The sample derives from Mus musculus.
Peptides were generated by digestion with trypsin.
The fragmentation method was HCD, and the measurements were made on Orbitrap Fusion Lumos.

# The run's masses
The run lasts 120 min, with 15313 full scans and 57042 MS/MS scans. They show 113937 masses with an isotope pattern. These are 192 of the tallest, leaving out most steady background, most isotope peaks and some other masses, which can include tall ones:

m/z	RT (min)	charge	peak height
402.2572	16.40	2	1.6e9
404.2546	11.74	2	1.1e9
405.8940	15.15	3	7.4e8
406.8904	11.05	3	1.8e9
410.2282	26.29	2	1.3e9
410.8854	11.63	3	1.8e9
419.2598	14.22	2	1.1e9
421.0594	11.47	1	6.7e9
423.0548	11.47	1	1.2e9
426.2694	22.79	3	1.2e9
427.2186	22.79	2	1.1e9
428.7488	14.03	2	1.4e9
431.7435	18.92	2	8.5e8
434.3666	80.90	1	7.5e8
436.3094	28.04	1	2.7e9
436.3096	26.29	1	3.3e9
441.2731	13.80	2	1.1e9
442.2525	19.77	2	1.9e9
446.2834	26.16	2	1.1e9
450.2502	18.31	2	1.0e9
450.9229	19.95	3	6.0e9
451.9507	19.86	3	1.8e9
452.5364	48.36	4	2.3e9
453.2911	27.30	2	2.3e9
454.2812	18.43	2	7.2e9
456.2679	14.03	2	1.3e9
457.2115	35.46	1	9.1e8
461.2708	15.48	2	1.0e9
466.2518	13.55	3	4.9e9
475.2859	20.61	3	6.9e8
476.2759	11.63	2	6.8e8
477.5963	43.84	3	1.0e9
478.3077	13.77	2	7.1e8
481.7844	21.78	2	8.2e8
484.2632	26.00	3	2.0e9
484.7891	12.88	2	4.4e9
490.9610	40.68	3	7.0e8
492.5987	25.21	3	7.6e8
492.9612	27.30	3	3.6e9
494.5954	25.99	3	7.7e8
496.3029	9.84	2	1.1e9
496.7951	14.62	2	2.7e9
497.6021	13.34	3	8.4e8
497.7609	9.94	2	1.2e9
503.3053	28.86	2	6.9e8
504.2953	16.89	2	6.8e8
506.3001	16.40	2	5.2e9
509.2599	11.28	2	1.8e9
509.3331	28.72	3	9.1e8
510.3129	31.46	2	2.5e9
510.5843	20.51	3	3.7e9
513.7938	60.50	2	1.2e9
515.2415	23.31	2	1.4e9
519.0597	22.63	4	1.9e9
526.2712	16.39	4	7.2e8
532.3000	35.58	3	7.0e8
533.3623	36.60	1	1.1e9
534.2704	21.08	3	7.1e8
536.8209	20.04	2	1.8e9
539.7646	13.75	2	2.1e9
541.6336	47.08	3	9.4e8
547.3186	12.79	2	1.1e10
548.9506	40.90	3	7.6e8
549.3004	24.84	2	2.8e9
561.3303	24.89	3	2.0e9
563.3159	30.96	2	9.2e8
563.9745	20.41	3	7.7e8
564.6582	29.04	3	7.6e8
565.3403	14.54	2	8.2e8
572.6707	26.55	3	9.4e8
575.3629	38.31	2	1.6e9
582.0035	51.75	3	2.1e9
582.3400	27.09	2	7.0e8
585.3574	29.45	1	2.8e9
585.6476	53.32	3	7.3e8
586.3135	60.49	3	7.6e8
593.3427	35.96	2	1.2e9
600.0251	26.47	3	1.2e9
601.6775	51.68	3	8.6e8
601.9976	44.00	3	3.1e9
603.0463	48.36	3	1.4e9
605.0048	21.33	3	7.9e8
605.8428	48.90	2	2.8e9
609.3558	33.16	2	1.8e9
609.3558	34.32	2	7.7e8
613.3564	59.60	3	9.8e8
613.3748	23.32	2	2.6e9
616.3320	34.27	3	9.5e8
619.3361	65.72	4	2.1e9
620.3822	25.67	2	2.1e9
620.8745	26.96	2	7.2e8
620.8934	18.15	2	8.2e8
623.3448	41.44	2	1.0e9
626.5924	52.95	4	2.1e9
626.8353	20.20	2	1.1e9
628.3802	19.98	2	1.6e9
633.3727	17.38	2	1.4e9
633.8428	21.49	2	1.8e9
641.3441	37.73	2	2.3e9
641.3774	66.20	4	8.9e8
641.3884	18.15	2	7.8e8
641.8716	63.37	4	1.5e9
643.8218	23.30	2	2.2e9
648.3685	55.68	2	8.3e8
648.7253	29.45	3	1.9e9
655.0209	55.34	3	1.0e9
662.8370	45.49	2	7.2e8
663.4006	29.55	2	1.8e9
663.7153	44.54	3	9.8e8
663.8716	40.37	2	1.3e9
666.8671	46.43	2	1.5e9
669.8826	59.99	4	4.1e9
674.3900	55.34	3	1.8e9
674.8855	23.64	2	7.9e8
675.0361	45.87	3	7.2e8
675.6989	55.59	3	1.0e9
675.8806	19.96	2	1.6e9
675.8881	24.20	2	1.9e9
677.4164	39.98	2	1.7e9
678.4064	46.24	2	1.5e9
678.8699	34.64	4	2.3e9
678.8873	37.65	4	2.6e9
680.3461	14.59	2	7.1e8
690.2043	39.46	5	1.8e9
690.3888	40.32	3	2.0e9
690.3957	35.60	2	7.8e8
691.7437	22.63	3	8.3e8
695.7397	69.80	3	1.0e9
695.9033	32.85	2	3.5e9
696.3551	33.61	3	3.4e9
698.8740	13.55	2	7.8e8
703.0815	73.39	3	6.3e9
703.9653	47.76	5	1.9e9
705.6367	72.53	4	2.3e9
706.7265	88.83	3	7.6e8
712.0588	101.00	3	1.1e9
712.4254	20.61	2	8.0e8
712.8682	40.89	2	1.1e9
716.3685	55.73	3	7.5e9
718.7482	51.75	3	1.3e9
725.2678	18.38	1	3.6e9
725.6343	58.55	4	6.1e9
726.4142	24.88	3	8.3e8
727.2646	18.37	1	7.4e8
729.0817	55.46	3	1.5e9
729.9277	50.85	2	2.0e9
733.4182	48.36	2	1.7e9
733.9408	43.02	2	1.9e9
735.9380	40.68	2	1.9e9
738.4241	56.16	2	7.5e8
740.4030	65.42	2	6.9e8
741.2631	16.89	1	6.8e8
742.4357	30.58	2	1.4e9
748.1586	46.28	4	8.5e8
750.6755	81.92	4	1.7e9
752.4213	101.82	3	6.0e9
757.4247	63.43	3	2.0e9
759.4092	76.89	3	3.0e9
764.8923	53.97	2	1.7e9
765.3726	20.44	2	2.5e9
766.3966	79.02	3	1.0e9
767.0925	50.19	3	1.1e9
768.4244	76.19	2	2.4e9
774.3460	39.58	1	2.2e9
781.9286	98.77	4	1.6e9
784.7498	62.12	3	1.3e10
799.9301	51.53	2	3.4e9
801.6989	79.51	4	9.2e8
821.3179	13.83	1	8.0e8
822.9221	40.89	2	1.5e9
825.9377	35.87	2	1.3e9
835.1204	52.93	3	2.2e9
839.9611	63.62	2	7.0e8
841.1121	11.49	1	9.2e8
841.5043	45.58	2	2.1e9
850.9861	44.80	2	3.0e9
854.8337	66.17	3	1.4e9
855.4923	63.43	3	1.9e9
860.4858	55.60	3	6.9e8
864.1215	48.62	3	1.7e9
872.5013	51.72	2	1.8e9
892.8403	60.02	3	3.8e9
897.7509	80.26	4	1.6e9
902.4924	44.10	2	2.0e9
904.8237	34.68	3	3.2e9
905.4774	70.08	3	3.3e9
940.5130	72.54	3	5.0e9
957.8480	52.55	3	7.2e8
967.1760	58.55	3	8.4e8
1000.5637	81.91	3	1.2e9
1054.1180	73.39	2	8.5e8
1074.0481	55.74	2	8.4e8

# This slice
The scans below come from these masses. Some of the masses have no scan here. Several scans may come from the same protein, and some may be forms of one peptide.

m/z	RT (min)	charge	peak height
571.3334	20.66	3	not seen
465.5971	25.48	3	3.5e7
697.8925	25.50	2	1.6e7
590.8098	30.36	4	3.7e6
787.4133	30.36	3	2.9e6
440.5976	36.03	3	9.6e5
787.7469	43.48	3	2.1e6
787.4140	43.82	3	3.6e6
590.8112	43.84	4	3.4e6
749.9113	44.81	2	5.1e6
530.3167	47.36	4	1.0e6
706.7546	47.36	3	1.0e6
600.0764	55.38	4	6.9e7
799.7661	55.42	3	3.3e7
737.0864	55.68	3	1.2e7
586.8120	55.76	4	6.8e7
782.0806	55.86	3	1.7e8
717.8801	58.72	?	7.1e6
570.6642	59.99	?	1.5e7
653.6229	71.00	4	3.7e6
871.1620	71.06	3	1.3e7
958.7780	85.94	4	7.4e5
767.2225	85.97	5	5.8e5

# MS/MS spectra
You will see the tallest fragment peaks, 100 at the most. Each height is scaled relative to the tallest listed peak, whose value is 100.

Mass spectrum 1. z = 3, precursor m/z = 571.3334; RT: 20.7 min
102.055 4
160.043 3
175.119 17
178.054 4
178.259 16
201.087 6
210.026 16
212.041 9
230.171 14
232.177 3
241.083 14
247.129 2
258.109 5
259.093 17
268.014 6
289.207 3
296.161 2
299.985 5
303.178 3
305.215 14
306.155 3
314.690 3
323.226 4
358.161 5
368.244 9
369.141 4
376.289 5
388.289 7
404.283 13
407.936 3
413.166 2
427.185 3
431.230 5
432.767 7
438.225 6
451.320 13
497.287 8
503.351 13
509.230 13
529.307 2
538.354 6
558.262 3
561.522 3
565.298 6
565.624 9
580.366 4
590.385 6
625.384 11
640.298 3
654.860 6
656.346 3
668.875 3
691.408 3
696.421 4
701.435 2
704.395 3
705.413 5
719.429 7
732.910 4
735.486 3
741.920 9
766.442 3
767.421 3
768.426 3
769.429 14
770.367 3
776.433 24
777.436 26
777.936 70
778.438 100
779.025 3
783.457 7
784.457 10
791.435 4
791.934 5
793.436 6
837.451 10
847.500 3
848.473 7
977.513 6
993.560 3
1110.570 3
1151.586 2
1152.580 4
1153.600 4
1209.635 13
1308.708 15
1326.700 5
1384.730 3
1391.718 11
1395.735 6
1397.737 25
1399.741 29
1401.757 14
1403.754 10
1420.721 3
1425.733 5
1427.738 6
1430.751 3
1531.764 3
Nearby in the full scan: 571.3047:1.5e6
Leading candidate: (+304.21)-VVSEEEK(+304.21)QR 99%
Source protein: Coiled-coil domain-containing protein 43 (Ccdc43, Q9CR29)
Peak assignments: imm(E) (102.055) | y1 (175.119) | y2 (303.178) | whole tag (305.215) | y3++ (368.244) | a1 (376.289) | b1 (404.283) | y4++ (432.767) | y5++ (497.287) | b2 (503.351) | b3 (590.385) | y8++ (654.860) | b7++ (705.413) | b4 (719.429) | y3 (735.486) | y4-NH3 (847.500) | b5 (848.473) | b6 (977.513) | y5 (993.560) | y7 (1209.635) | y8 (1308.708)

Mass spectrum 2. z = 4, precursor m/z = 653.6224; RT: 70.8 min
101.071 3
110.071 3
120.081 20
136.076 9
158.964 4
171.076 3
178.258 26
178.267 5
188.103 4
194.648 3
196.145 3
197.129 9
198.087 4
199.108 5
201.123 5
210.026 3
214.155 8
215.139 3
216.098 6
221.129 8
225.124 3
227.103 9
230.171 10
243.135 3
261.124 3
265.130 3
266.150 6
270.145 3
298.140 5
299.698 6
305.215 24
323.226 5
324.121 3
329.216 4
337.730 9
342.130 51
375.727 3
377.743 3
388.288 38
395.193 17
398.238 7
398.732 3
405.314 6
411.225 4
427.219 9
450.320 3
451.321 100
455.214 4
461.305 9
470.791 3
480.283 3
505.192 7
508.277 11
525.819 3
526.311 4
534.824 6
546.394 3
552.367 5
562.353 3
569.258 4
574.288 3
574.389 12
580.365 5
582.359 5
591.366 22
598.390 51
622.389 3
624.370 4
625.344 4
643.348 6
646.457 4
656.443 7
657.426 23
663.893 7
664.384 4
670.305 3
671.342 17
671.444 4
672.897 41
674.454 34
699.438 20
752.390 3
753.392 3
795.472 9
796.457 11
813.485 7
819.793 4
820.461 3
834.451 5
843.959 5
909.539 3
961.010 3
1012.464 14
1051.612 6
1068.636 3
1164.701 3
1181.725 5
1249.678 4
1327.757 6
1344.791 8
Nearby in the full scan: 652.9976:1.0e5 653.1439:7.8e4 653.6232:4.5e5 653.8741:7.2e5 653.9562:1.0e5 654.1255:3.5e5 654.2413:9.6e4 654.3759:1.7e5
Leading candidate: QLK(+304.21)PPAELYPEDINTFK(+304.21) 99%
Source protein: MICOS complex subunit Mic60 (Immt, Q8CAQ8)
Peak assignments: a1 (101.071) | imm(F) (120.081) | imm(Y) (136.076) | int(NT-CO) (188.103) | int(NT-H2O) (198.087) | int(PE-CO) (199.108) | a2 (214.155) | int(EL-CO) (215.139) | int(NT) (216.098) | b2-NH3 (225.124) | int(PE) (227.103) | int(EL) (243.135) | int(YP) (261.124) | int(PPA) (266.150) | int(PAE) (298.140) | y2++ (299.698) | whole tag (305.215) | int(PED-H2O) (324.121) | b3-NH3++ (329.216) | b3++ (337.730) | int(PED) (342.130) | b4-NH3++ (377.743) | int(PPAE) (395.193) | y4-H2O++ (398.238) | y4-NH3++ (398.732) | int(PAEL) (411.225) | y1 (451.321) | int(PEDI) (455.214) | int(YPED) (505.192) | int(PPAEL) (508.277) | b7-H2O++ (525.819) | b7-NH3++ (526.311) | b7++ (534.824) | int(LK(+304.21)) (546.394) | int(PEDIN) (569.258) | int(PAELY) (574.288) | b8-H2O++ (582.359) | b8++ (591.366) | y2 (598.390) | y8-H2O++ (625.344) | a3 (646.457) | b3-H2O (656.443) | b3-NH3 (657.426) | b9-H2O++ (663.893) | b9-NH3++ (664.384) | int(PEDINT) (670.305) | int(PPAELY) (671.342) | b9++ (672.897) | b3 (674.454) | y3 (699.438) | y4-H2O (795.472) | y4-NH3 (796.457) | y4 (813.485) | b12-H2O++ (834.451) | y5-NH3 (909.539) | y14-NH3++ (961.010) | b7-NH3 (1051.612) | b7 (1068.636) | b8-NH3 (1164.701) | b8 (1181.725) | y8-H2O (1249.678) | b9-NH3 (1327.757) | b9 (1344.791)

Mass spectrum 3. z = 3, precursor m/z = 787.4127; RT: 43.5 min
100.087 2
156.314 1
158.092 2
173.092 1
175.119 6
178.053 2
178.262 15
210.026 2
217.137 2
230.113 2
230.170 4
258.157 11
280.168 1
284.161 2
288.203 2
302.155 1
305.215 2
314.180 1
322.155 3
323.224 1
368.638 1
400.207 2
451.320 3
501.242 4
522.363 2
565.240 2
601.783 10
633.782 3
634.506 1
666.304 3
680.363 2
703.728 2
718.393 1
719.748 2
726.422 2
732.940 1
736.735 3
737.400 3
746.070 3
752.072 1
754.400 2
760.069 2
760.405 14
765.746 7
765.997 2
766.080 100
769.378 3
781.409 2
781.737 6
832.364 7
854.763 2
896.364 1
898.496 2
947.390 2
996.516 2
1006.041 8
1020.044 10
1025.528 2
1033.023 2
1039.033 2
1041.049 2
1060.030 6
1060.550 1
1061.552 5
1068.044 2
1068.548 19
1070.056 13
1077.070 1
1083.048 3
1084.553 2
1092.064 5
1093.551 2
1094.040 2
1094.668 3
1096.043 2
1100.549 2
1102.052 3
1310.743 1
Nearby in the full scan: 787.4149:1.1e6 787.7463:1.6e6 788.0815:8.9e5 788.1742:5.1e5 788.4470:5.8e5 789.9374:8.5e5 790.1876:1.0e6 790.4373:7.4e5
Leading candidate: (+304.21)-K(+304.21)VEEVRDAMENEM(+15.99)R 90%
Source protein: MICOS complex subunit Mic60 (Immt, Q8CAQ8)
Peak assignments: y1-NH3 (158.092) | y1 (175.119) | y2-CH4SO (258.157) | whole tag (305.215) | y2 (322.155) | y4-CH4SO (501.242) | y4 (565.240) | y10-CH4SO++ (601.783) | y10++ (633.782) | b7++ (732.940) | precursor-CH4SO+++ (766.080) | precursor-H2O+++ (781.409) | precursor-NH3+++ (781.737) | y7-CH4SO (832.364) | y7 (896.364) | b10++ (898.496) | y8-CH4SO (947.390) | b12++ (1020.044) | b13-H2O++ (1084.553) | b13++ (1093.551) | b4 (1094.668)

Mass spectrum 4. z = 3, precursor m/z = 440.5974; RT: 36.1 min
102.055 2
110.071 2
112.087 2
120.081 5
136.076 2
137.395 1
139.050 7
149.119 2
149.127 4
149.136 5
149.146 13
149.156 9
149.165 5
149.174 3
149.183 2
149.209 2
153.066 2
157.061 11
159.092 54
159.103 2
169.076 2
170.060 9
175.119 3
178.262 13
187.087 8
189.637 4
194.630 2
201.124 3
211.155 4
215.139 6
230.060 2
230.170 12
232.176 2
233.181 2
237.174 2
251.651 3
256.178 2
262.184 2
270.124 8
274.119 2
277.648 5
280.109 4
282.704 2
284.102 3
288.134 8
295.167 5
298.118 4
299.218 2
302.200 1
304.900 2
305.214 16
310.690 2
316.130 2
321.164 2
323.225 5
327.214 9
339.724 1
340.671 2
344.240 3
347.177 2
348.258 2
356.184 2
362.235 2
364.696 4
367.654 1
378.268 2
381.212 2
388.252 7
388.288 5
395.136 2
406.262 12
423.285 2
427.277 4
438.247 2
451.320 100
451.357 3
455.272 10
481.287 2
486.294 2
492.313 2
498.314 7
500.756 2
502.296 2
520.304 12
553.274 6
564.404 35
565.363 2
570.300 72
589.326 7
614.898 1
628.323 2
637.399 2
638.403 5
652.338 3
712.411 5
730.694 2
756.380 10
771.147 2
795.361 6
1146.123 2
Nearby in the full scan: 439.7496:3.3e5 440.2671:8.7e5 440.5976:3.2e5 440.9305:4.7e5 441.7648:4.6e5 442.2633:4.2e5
Leading candidate: RVAQDWLK(+304.21) 98%
Source protein: MICOS complex subunit Mic60 (Immt, Q8CAQ8)
Peak assignments: imm(R-NH3) (112.087) | b2-NH3++ (120.081) | imm(W) (159.092) | b2 (256.178) | y2++ (282.704) | a3 (299.218) | whole tag (305.214) | b3 (327.214) | a4 (427.277) | b4-NH3 (438.247) | y1 (451.320) | b4 (455.272) | b5-NH3 (553.274) | y2 (564.404) | b5 (570.300) | b6 (756.380)

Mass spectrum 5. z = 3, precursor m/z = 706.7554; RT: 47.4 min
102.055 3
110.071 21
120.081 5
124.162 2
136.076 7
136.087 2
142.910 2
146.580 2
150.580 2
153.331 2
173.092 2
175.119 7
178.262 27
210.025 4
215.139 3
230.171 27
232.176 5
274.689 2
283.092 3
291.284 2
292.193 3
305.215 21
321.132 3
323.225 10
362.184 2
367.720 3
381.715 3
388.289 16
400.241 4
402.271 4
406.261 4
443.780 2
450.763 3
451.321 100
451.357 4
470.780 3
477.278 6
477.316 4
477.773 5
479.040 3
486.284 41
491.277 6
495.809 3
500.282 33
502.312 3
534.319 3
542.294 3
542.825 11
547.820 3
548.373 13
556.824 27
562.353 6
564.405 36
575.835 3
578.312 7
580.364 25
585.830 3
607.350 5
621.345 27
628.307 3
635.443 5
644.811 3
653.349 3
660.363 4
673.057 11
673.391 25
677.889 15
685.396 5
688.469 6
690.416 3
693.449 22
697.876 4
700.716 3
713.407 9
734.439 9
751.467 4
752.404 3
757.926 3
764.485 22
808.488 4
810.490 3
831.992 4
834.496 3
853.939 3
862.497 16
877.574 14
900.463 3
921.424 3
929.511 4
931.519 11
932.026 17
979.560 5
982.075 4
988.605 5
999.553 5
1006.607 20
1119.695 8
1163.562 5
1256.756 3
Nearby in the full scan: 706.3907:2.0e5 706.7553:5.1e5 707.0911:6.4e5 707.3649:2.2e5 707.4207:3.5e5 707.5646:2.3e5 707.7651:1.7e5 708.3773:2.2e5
Leading candidate: ATEK(+304.21)QHIELALEK(+304.21) 99%
Source protein: MICOS complex subunit Mic60 (Immt, Q8CAQ8)
Peak assignments: imm(E) (102.055) | imm(H) (110.071) | b2 (173.092) | whole tag (305.215) | b4++ (367.720) | y1 (451.321) | b6-H2O++ (491.277) | b6++ (500.282) | b7-H2O++ (547.820) | b7++ (556.824) | y2-H2O (562.353) | y2 (580.364) | b8++ (621.345) | b9++ (677.889) | int(EK(+304.21)Q) (690.416) | y3 (693.449) | b10++ (713.407) | b4 (734.439) | y4 (764.485) | b5 (862.497) | y5 (877.574) | y6-H2O (988.605) | b6 (999.553) | y6 (1006.607) | y7 (1119.695) | y8 (1256.756)

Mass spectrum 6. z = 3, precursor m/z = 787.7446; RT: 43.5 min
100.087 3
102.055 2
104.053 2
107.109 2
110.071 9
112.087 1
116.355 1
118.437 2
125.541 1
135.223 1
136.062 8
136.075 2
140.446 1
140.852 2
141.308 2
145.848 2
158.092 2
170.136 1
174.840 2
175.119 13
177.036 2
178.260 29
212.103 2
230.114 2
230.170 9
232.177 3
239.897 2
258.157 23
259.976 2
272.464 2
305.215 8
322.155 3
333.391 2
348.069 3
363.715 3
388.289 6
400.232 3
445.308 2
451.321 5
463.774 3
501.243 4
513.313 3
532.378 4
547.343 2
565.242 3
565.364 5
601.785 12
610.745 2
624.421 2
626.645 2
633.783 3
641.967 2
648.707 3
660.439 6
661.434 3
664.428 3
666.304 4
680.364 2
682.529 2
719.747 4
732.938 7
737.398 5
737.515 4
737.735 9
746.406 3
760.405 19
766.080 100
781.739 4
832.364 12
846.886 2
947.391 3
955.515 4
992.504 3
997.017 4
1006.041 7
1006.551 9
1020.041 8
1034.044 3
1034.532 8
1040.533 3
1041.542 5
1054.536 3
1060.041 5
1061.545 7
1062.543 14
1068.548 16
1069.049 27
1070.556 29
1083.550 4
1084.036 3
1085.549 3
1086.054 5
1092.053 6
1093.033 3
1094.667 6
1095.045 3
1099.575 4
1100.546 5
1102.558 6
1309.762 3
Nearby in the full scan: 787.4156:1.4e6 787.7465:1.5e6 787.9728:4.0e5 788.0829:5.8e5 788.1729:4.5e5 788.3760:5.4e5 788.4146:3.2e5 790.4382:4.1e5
Leading candidate: (+304.21)-K(+304.21)VEEVRDAMENEM(+15.99)R with an M+1 precursor 65%
Source protein: MICOS complex subunit Mic60 (Immt, Q8CAQ8), if the peptide is right
Peak assignments: imm(E) (102.055) | imm(M) (104.053) | imm(R-NH3) (112.087) | y1-NH3 (158.092) | y1 (175.119) | y2-CH4SO (258.157) | whole tag (305.215) | y2 (322.155) | y4-CH4SO (501.243) | y4 (565.242) | y10-CH4SO++ (601.785) | y10++ (633.783) | b7++ (732.938) | b1 (737.515) | precursor-CH4SO+++ (766.080) | precursor-NH3+++ (781.739) | y7-CH4SO (832.364) | y8-CH4SO (947.391) | b11++ (955.515) | b12++ (1020.041) | b4 (1094.667)

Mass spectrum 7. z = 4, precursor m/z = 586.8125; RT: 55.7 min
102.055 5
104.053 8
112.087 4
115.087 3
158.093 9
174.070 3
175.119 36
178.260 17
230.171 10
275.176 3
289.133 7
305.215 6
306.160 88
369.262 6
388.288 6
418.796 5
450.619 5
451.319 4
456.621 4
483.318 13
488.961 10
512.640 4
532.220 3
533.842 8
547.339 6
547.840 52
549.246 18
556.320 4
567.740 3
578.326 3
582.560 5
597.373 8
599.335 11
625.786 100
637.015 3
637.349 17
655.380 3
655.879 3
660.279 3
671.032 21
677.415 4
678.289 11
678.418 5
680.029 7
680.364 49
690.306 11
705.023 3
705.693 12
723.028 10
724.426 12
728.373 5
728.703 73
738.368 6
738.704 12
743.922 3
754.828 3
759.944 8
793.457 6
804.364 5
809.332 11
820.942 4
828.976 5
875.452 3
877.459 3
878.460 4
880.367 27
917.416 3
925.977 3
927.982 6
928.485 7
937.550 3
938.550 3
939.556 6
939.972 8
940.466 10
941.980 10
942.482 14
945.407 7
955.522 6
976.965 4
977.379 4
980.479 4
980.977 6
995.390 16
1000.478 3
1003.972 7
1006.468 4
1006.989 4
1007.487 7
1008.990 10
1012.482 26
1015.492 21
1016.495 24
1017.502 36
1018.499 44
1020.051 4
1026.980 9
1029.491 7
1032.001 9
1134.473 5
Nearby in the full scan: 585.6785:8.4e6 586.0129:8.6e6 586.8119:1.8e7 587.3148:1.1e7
Relative to scan 3, the neutral mass is about 16.00 Da lighter. Recurring here: that scan's y1. Shifted by that mass, divided by the ion's charge: that scan's y2 to 306.160, y4 to 549.246, y7 to 880.367, y10++ to 625.786.
Leading candidate: (+304.21)-K(+304.21)VEEVRDAMENEMR 99%
Source protein: MICOS complex subunit Mic60 (Immt, Q8CAQ8)
Peak assignments: imm(E) (102.055) | imm(M) (104.053) | imm(R-NH3) (112.087) | y1-NH3 (158.093) | y1 (175.119) | y2-NH3 (289.133) | whole tag (305.215) | y2 (306.160) | b1++ (369.262) | b2++ (418.796) | b6+++ (450.619) | b3++ (483.318) | b7+++ (488.961) | b8+++ (512.640) | y4-NH3 (532.220) | b4++ (547.840) | y4 (549.246) | b9+++ (556.320) | y9-NH3++ (567.740) | precursor-NH3++++ (582.560) | b5++ (597.373) | b10+++ (599.335) | y10++ (625.786) | b11+++ (637.349) | y5-H2O (660.279) | y5 (678.289) | b12+++ (680.364) | y11++ (690.306) | b7-NH3++ (724.426) | y12++ (754.828) | b8-NH3++ (759.944) | y13++ (804.364) | y6 (809.332) | y7 (880.367) | b11++ (955.522) | y8-H2O (977.379) | y8 (995.390) | y9-NH3 (1134.473)

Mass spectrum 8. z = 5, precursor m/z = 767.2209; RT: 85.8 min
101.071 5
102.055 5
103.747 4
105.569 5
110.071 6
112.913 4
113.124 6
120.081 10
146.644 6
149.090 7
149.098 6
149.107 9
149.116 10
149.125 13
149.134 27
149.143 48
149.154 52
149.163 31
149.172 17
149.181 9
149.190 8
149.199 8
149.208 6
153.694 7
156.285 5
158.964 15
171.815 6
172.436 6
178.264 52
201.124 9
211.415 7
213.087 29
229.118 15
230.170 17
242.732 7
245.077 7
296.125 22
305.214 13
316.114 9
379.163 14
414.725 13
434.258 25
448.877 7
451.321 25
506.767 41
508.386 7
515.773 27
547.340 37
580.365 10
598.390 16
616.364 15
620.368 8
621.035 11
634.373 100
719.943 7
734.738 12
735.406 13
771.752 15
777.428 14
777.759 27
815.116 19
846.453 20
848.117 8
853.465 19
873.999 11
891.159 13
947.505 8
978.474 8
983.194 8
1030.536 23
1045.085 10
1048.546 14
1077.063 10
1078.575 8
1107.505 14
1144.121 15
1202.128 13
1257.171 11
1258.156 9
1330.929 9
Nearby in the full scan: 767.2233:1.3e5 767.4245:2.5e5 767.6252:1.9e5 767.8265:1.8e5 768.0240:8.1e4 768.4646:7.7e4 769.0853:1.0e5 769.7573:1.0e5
Leading candidate: (+304.21)-EISPDTTLLDLQNNDISELRK(+304.21)DDFK(+304.21) 99%
Source protein: Biglycan (Bgn, P28653)
Peak assignments: imm(Q) (101.071) | imm(E) (102.055) | imm(F) (120.081) | whole tag (305.214) | y4++ (414.725) | b1 (434.258) | y1 (451.321) | b2 (547.340) | y2 (598.390) | b3-H2O (616.364) | y10+++ (620.368) | b3 (634.373) | y13+++ (734.738) | y14+++ (777.428) | y14+++ isotope (777.759) | y15+++ (815.116) | b5 (846.453) | y16+++ (853.465) | y17+++ (891.159) | b6 (947.505) | b7-H2O (1030.536) | b7 (1048.546)

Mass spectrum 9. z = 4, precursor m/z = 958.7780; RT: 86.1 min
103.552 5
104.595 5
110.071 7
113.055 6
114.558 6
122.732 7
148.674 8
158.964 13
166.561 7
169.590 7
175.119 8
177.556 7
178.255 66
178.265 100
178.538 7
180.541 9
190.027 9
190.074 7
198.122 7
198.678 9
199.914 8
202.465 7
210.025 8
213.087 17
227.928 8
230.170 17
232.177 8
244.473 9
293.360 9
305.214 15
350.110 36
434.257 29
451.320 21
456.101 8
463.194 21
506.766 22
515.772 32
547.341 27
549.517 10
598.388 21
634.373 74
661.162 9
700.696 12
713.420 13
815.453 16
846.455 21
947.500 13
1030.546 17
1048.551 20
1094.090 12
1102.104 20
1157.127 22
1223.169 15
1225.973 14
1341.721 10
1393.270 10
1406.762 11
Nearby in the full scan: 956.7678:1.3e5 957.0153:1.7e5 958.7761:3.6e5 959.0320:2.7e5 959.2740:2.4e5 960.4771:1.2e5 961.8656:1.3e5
Same neutral mass as scan 8, at another charge and at about the same time. The peaks in common include scan 8's b1, b2, b3, b5, b6, b7, y1 and y2.
Leading candidate: (+304.21)-EISPDTTLLDLQNNDISELRK(+304.21)DDFK(+304.21) 90%
Source protein: Biglycan (Bgn, P28653)
Peak assignments: whole tag (305.214) | b1 (434.257) | y1 (451.320) | b2 (547.341) | y2 (598.388) | b3 (634.373) | y3 (713.420) | b5 (846.455) | b6 (947.500) | b7-H2O (1030.546) | b7 (1048.551) | y14-NH3++ (1157.127)

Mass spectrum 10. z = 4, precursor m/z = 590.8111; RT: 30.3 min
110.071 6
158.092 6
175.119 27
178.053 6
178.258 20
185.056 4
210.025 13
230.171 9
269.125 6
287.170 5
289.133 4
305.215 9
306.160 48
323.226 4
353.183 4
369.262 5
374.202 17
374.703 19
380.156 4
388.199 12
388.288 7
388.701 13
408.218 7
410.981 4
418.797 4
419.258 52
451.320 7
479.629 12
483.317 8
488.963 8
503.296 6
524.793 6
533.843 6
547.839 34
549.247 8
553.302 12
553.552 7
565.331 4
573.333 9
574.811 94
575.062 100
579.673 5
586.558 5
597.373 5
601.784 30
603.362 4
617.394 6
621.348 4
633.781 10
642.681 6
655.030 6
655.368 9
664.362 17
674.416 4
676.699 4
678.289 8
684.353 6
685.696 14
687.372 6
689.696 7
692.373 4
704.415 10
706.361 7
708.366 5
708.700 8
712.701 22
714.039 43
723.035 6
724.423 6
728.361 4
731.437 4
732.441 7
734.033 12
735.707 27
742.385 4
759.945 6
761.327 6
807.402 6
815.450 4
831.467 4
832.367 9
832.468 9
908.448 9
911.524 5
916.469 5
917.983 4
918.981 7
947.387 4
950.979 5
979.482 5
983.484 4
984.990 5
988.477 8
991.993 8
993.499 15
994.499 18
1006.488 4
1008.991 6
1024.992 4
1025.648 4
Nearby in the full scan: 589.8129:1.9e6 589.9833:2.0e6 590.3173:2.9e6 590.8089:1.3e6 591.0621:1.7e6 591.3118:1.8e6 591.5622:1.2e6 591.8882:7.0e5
Relative to scan 7, this peptide measures about 15.99 Da heavier. Shared peaks include that scan's b3++, b4++, b5++, b7+++, y1, y2, y4 and y5. Moved by the same mass, divided by the ion's charge: that scan's b11+++ to 642.681, b12+++ to 685.696, y10++ to 633.781.
Leading candidate: (+304.21)-K(+304.21)VEEVRDAM(+15.99)ENEMR 99%
Source protein: MICOS complex subunit Mic60 (Immt, Q8CAQ8)
Peak assignments: y1-NH3 (158.092) | y1 (175.119) | y2-NH3 (289.133) | whole tag (305.215) | y2 (306.160) | b1++ (369.262) | b2++ (418.797) | b3++ (483.317) | b7+++ (488.963) | b4++ (547.839) | y4 (549.247) | precursor-CH4SO++++ (574.811) | precursor-CH4SO++++ isotope (575.062) | precursor-NH3++++ (586.558) | b5++ (597.373) | y10-CH4SO++ (601.784) | y10++ (633.781) | b11+++ (642.681) | y5 (678.289) | b12+++ (685.696) | b7-NH3++ (724.423) | b8-NH3++ (759.945) | y6-CH4SO (761.327) | y7-CH4SO (832.367) | y8-CH4SO (947.387)

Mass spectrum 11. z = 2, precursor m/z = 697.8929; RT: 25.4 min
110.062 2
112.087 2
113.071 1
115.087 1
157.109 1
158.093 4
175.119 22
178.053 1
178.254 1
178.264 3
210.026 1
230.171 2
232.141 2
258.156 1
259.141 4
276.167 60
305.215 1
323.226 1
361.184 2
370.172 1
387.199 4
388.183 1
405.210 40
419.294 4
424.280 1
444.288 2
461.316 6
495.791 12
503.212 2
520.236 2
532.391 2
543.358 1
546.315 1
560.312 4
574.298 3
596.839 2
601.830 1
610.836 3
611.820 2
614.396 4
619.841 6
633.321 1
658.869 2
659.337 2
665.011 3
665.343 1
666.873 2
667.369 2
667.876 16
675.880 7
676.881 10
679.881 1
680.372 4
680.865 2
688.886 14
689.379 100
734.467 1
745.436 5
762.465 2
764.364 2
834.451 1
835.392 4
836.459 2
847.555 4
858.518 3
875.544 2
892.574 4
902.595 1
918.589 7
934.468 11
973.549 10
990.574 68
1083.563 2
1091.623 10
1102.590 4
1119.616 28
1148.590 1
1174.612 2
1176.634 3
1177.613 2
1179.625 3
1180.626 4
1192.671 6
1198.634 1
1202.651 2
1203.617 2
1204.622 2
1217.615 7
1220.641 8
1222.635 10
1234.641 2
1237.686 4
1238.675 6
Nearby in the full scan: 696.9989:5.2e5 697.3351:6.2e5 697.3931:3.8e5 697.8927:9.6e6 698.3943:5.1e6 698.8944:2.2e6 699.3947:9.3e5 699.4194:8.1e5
Leading candidate: (+304.21)-RVAMIDETR 99%
Source protein: MICOS complex subunit Mic60 (Immt, Q8CAQ8)
Peak assignments: imm(R-NH3) (112.087) | y1-H2O (157.109) | y1-NH3 (158.093) | y1 (175.119) | y2-H2O (258.156) | y2-NH3 (259.141) | y2 (276.167) | whole tag (305.215) | y3-H2O (387.199) | y3-NH3 (388.183) | y3 (405.210) | b1 (461.316) | b6++ (495.791) | y4-NH3 (503.212) | y4 (520.236) | a2 (532.391) | b2-NH3 (543.358) | b7++ (560.312) | b8-H2O++ (601.830) | b8++ (610.836) | b3-NH3 (614.396) | y5 (633.321) | precursor-H2O++ (688.886) | precursor-NH3++ (689.379) | a4 (734.467) | b4-NH3 (745.436) | b4 (762.465) | y6 (764.364) | y7 (835.392) | a5 (847.555) | b5-NH3 (858.518) | b5 (875.544) | y8 (934.468) | b6-NH3 (973.549) | b6 (990.574) | a7 (1091.623) | b7-NH3 (1102.590) | b7 (1119.616) | b8-H2O (1202.651)

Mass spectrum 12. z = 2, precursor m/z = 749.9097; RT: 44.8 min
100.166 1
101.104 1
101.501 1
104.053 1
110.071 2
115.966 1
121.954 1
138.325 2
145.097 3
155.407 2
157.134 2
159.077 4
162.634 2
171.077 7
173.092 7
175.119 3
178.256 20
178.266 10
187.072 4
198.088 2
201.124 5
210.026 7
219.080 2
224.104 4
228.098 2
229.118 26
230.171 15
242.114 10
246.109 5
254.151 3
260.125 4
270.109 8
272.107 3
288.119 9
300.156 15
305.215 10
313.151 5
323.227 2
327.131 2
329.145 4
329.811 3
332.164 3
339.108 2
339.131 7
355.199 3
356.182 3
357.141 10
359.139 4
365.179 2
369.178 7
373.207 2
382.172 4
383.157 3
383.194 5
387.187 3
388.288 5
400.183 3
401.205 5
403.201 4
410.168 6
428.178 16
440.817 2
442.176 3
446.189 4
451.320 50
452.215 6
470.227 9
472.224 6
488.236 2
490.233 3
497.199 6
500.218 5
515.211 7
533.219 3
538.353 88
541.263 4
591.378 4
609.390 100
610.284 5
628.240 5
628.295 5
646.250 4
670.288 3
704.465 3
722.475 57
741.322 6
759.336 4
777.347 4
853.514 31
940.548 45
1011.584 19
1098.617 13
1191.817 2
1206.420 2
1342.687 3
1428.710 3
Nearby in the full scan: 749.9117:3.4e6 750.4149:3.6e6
Leading candidate: IDATSASMLASK(+304.21) 99%
Source protein: Protein disulfide-isomerase A4 (Pdia4, P08003)
Peak assignments: imm(M) (104.053) | int(AT-CO) (145.097) | int(SA) (159.077) | int(AT) (173.092) | int(DA) (187.072) | a2 (201.124) | int(SM) (219.080) | int(SAS-H2O) (228.098) | b2 (229.118) | int(ATS-H2O) (242.114) | int(SAS) (246.109) | int(ATS) (260.125) | int(DAT-H2O) (270.109) | int(DAT) (288.119) | b3 (300.156) | whole tag (305.215) | int(SML) (332.164) | a4 (373.207) | b4-H2O (383.194) | b4 (401.205) | int(ASML) (403.201) | y1 (451.320) | b5-H2O (470.227) | b5 (488.236) | y2 (538.353) | b6-H2O (541.263) | y3-H2O (591.378) | y3 (609.390) | b7-H2O (628.295) | y4-H2O (704.465) | y4 (722.475) | b8-H2O (759.336) | b8 (777.347) | y5 (853.514) | y6 (940.548) | y7 (1011.584) | y8 (1098.617)

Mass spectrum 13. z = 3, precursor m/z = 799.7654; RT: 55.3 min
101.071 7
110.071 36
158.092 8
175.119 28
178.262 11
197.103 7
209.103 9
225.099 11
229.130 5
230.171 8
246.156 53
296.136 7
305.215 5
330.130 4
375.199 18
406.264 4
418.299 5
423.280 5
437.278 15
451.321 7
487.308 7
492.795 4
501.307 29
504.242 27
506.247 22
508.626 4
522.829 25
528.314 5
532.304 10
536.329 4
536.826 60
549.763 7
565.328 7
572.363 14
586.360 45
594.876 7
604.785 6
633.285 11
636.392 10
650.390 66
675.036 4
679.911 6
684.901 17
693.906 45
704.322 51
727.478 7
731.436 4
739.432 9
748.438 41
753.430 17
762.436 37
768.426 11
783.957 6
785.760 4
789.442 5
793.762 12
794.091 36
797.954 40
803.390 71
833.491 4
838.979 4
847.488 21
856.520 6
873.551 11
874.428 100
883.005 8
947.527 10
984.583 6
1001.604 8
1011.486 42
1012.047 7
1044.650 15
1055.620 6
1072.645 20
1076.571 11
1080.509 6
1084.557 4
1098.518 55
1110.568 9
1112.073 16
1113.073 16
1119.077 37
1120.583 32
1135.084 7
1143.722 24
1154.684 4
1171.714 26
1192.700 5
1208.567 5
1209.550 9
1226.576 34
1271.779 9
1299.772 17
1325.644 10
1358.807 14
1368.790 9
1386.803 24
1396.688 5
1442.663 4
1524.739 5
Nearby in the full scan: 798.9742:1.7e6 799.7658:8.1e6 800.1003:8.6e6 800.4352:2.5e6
Leading candidate: (+304.21)-LRGIEQAVQSHAVAEEEAR 99%
Source protein: MICOS complex subunit Mic60 (Immt, Q8CAQ8)
Peak assignments: imm(Q) (101.071) | imm(H) (110.071) | y1-NH3 (158.092) | y1 (175.119) | int(SH-CO) (197.103) | int(HA) (209.103) | int(SH) (225.099) | y2-NH3 (229.130) | y2 (246.156) | int(SHA) (296.136) | whole tag (305.215) | int(AEE) (330.130) | y3 (375.199) | b1 (418.299) | b5++ (437.278) | b6-NH3++ (492.795) | b6++ (501.307) | y4 (504.242) | y9++ (506.247) | b7-NH3++ (528.314) | b7++ (536.826) | y10++ (549.763) | b8++ (586.360) | y11-H2O++ (604.785) | y5 (633.285) | b9++ (650.390) | b10-H2O++ (684.901) | b10++ (693.906) | y6 (704.322) | b4-NH3 (727.478) | b11-H2O++ (753.430) | b11++ (762.436) | b12-NH3++ (789.442) | precursor-H2O+++ (793.762) | precursor-NH3+++ (794.091) | b12++ (797.954) | y7 (803.390) | b13-NH3++ (838.979) | b13++ (847.488) | b5-NH3 (856.520) | b5 (873.551) | y8 (874.428) | b14++ (883.005) | b15++ (947.527) | b6-NH3 (984.583) | b6 (1001.604) | y9 (1011.486) | b16++ (1012.047) | a7 (1044.650) | b7-NH3 (1055.620) | b7 (1072.645) | b17++ (1076.571) | y10-H2O (1080.509) | y10 (1098.518) | a8 (1143.722) | b8-NH3 (1154.684) | b8 (1171.714) | y11-H2O (1208.567) | y11-NH3 (1209.550) | y11 (1226.576) | a9 (1271.779) | b9 (1299.772) | y12 (1325.644) | a10 (1358.807) | b10-H2O (1368.790) | b10 (1386.803) | y13 (1396.688) | y14 (1524.739)

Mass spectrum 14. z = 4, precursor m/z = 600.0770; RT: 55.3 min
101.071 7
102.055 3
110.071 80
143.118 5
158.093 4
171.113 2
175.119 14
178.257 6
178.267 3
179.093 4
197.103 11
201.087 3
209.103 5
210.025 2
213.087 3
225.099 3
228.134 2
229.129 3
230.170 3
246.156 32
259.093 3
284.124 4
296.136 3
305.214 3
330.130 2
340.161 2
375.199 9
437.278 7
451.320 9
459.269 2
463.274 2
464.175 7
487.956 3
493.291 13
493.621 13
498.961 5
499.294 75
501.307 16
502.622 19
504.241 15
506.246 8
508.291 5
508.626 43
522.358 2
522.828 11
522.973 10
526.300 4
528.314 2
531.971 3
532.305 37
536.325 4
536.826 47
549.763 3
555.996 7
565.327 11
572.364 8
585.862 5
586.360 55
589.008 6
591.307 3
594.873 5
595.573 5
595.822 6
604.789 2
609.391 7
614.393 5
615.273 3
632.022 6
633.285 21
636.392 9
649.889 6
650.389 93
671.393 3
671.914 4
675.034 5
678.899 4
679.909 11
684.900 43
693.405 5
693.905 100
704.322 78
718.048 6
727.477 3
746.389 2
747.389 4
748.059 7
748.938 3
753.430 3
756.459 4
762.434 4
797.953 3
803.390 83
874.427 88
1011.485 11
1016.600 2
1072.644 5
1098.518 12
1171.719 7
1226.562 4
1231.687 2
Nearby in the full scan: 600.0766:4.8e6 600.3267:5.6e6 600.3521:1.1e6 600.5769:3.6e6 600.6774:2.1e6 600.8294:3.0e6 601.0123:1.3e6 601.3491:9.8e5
The same neutral mass as scan 13, in a different charge state and at about the same time. Recurring here: scan 13's y5, y6, y7, y8, y9, y9++, y10 and y10++.
Leading candidate: (+304.21)-LRGIEQAVQSHAVAEEEAR 99%
Source protein: MICOS complex subunit Mic60 (Immt, Q8CAQ8)
Peak assignments: imm(Q) (101.071) | imm(E) (102.055) | imm(H) (110.071) | int(GI-CO) (143.118) | y1-NH3 (158.093) | int(GI) (171.113) | y1 (175.119) | int(SH-CO) (197.103) | int(AE) (201.087) | int(HA) (209.103) | int(SH) (225.099) | int(VQ) (228.134) | y2-NH3 (229.129) | y2 (246.156) | int(EE) (259.093) | int(SHA) (296.136) | whole tag (305.214) | int(AEE) (330.130) | y3 (375.199) | b5++ (437.278) | b6++ (501.307) | y4 (504.241) | y9++ (506.246) | b11+++ (508.626) | b7-NH3++ (528.314) | b12+++ (532.305) | b7++ (536.826) | y10++ (549.763) | b13+++ (565.327) | b8++ (586.360) | b14+++ (589.008) | precursor-H2O++++ (595.573) | precursor-NH3++++ (595.822) | y11-H2O++ (604.789) | b3-NH3 (614.393) | y5-H2O (615.273) | b15+++ (632.022) | y5 (633.285) | b9++ (650.389) | b16+++ (675.034) | b10-H2O++ (684.900) | b10++ (693.905) | y6 (704.322) | b17+++ (718.048) | b4-NH3 (727.477) | b11-H2O++ (753.430) | b11++ (762.434) | b12++ (797.953) | y7 (803.390) | y8 (874.427) | y9 (1011.485) | b7 (1072.644) | y10 (1098.518) | b8 (1171.719)

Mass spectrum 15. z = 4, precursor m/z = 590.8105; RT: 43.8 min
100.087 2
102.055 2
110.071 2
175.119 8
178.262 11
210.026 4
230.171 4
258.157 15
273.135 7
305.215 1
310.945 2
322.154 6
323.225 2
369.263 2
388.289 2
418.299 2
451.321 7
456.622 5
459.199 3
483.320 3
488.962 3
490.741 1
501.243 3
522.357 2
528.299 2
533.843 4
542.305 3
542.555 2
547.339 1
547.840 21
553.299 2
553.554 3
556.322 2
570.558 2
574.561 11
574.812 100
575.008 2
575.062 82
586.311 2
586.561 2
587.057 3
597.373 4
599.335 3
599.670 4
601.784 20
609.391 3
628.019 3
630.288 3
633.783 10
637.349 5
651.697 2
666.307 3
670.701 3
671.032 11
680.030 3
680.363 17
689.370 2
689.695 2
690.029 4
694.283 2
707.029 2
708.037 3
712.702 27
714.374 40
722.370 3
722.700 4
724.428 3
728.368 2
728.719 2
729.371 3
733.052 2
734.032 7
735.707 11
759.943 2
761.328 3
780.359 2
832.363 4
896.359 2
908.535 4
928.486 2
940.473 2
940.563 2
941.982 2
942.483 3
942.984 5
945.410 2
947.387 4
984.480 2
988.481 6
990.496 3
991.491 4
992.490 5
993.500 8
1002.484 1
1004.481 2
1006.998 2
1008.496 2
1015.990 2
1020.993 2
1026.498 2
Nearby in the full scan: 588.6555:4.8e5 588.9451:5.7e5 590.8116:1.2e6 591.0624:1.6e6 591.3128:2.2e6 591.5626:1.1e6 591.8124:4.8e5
Same precursor as scan 10, but 13 min later. A modification may sit on another residue here, which would move the fragments between the two sites. Shared peaks include scan 10's b1++, b3++, b4++, b5++, b7+++, y1 and y10++.
Leading candidate: (+304.21)-K(+304.21)VEEVRDAMENEM(+15.99)R 98%
Source protein: MICOS complex subunit Mic60 (Immt, Q8CAQ8)
Peak assignments: imm(E) (102.055) | y1 (175.119) | y2-CH4SO (258.157) | whole tag (305.215) | y2 (322.154) | b1++ (369.263) | b3++ (483.320) | b7+++ (488.962) | y4-CH4SO (501.243) | b4++ (547.840) | b9+++ (556.322) | precursor-CH4SO++++ (574.812) | precursor-CH4SO++++ isotope (575.062) | precursor-H2O++++ (586.311) | precursor-H2O++++ isotope (586.561) | b5++ (597.373) | b10+++ (599.335) | b10+++ isotope (599.670) | y10-CH4SO++ (601.784) | y5-CH4SO (630.288) | y10++ (633.783) | b11+++ (637.349) | b12+++ (680.363) | y5 (694.283) | b7-NH3++ (724.428) | b13+++ (729.371) | b8-NH3++ (759.943) | y6-CH4SO (761.328) | y7-CH4SO (832.363) | y7 (896.359) | y8-CH4SO (947.387)

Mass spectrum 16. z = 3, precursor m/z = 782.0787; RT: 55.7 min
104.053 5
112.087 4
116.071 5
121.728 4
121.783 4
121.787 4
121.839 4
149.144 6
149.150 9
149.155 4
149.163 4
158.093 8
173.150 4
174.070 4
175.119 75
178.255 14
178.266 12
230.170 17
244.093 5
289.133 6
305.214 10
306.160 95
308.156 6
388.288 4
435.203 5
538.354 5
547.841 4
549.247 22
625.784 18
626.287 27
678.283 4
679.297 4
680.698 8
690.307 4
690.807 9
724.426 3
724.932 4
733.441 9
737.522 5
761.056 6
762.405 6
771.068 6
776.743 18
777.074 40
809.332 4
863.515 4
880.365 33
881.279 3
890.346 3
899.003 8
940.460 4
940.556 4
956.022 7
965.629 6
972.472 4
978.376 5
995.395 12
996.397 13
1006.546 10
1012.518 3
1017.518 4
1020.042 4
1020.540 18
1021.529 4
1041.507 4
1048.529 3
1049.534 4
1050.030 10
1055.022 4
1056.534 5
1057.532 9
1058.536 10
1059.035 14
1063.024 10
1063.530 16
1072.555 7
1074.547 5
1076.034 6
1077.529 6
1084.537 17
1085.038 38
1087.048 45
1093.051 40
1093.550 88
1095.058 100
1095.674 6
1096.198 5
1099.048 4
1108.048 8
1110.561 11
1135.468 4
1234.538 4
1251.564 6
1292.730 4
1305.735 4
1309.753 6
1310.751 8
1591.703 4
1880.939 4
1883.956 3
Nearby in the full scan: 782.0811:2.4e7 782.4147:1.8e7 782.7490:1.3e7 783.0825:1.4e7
Same neutral mass as scan 7, in a different charge state and at about the same time. Shared peaks include scan 7's y2, y4, y5, y6, y7, y8, y10++ and y11++.
Leading candidate: (+304.21)-K(+304.21)VEEVRDAMENEMR 99%
Source protein: MICOS complex subunit Mic60 (Immt, Q8CAQ8)
Peak assignments: imm(M) (104.053) | imm(R-NH3) (112.087) | y1-NH3 (158.093) | y1 (175.119) | y2-NH3 (289.133) | whole tag (305.214) | y2 (306.160) | y3 (435.203) | b4++ (547.841) | y4 (549.247) | y10++ (625.784) | y10++ isotope (626.287) | y5 (678.283) | y11++ (690.307) | b7-NH3++ (724.426) | b7-NH3++ isotope (724.932) | b1 (737.522) | y6 (809.332) | y7 (880.365) | b3 (965.629) | y8-NH3 (978.376) | y8 (995.395) | y8 isotope (996.397) | b12++ (1020.042)

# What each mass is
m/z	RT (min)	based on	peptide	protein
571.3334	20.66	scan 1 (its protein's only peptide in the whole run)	(+304.21)-VVSEEEK(+304.21)QR	Ccdc43 (rests on one peptide)
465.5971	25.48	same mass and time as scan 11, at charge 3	(+304.21)-RVAMIDETR	Immt
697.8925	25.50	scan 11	(+304.21)-RVAMIDETR	Immt
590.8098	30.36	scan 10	(+304.21)-K(+304.21)VEEVRDAM(+15.99)ENEMR	Immt
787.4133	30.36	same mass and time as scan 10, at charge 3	(+304.21)-K(+304.21)VEEVRDAM(+15.99)ENEMR	Immt
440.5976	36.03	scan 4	RVAQDWLK(+304.21)	Immt
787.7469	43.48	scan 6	(+304.21)-K(+304.21)VEEVRDAMENEM(+15.99)R with an M+1 precursor (uncertain)	Immt, if the peptide is right
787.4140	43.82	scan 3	(+304.21)-K(+304.21)VEEVRDAMENEM(+15.99)R	Immt
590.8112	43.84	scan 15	(+304.21)-K(+304.21)VEEVRDAMENEM(+15.99)R	Immt
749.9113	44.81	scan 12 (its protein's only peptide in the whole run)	IDATSASMLASK(+304.21)	Pdia4 (rests on one peptide)
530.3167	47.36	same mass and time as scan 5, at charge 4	ATEK(+304.21)QHIELALEK(+304.21)	Immt
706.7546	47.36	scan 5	ATEK(+304.21)QHIELALEK(+304.21)	Immt
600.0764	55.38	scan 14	(+304.21)-LRGIEQAVQSHAVAEEEAR	Immt
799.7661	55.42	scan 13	(+304.21)-LRGIEQAVQSHAVAEEEAR	Immt
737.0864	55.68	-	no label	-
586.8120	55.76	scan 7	(+304.21)-K(+304.21)VEEVRDAMENEMR	Immt
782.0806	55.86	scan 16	(+304.21)-K(+304.21)VEEVRDAMENEMR	Immt
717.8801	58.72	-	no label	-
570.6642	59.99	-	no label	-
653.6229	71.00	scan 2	QLK(+304.21)PPAELYPEDINTFK(+304.21)	Immt
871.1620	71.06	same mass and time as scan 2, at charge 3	QLK(+304.21)PPAELYPEDINTFK(+304.21)	Immt
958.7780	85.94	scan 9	(+304.21)-EISPDTTLLDLQNNDISELRK(+304.21)DDFK(+304.21)	Bgn
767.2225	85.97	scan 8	(+304.21)-EISPDTTLLDLQNNDISELRK(+304.21)DDFK(+304.21)	Bgn

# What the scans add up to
- Scans 2, 3, 4, 5, 7, 10, 11, 13, 14, 15 and 16: 6 peptides of MICOS complex subunit Mic60 (Immt, Q8CAQ8). These scans cover residues 423-435, 466-479, 545-563, 643-651, 672-688 and 718-725 of its 757 residues. Scan 6 may belong here too.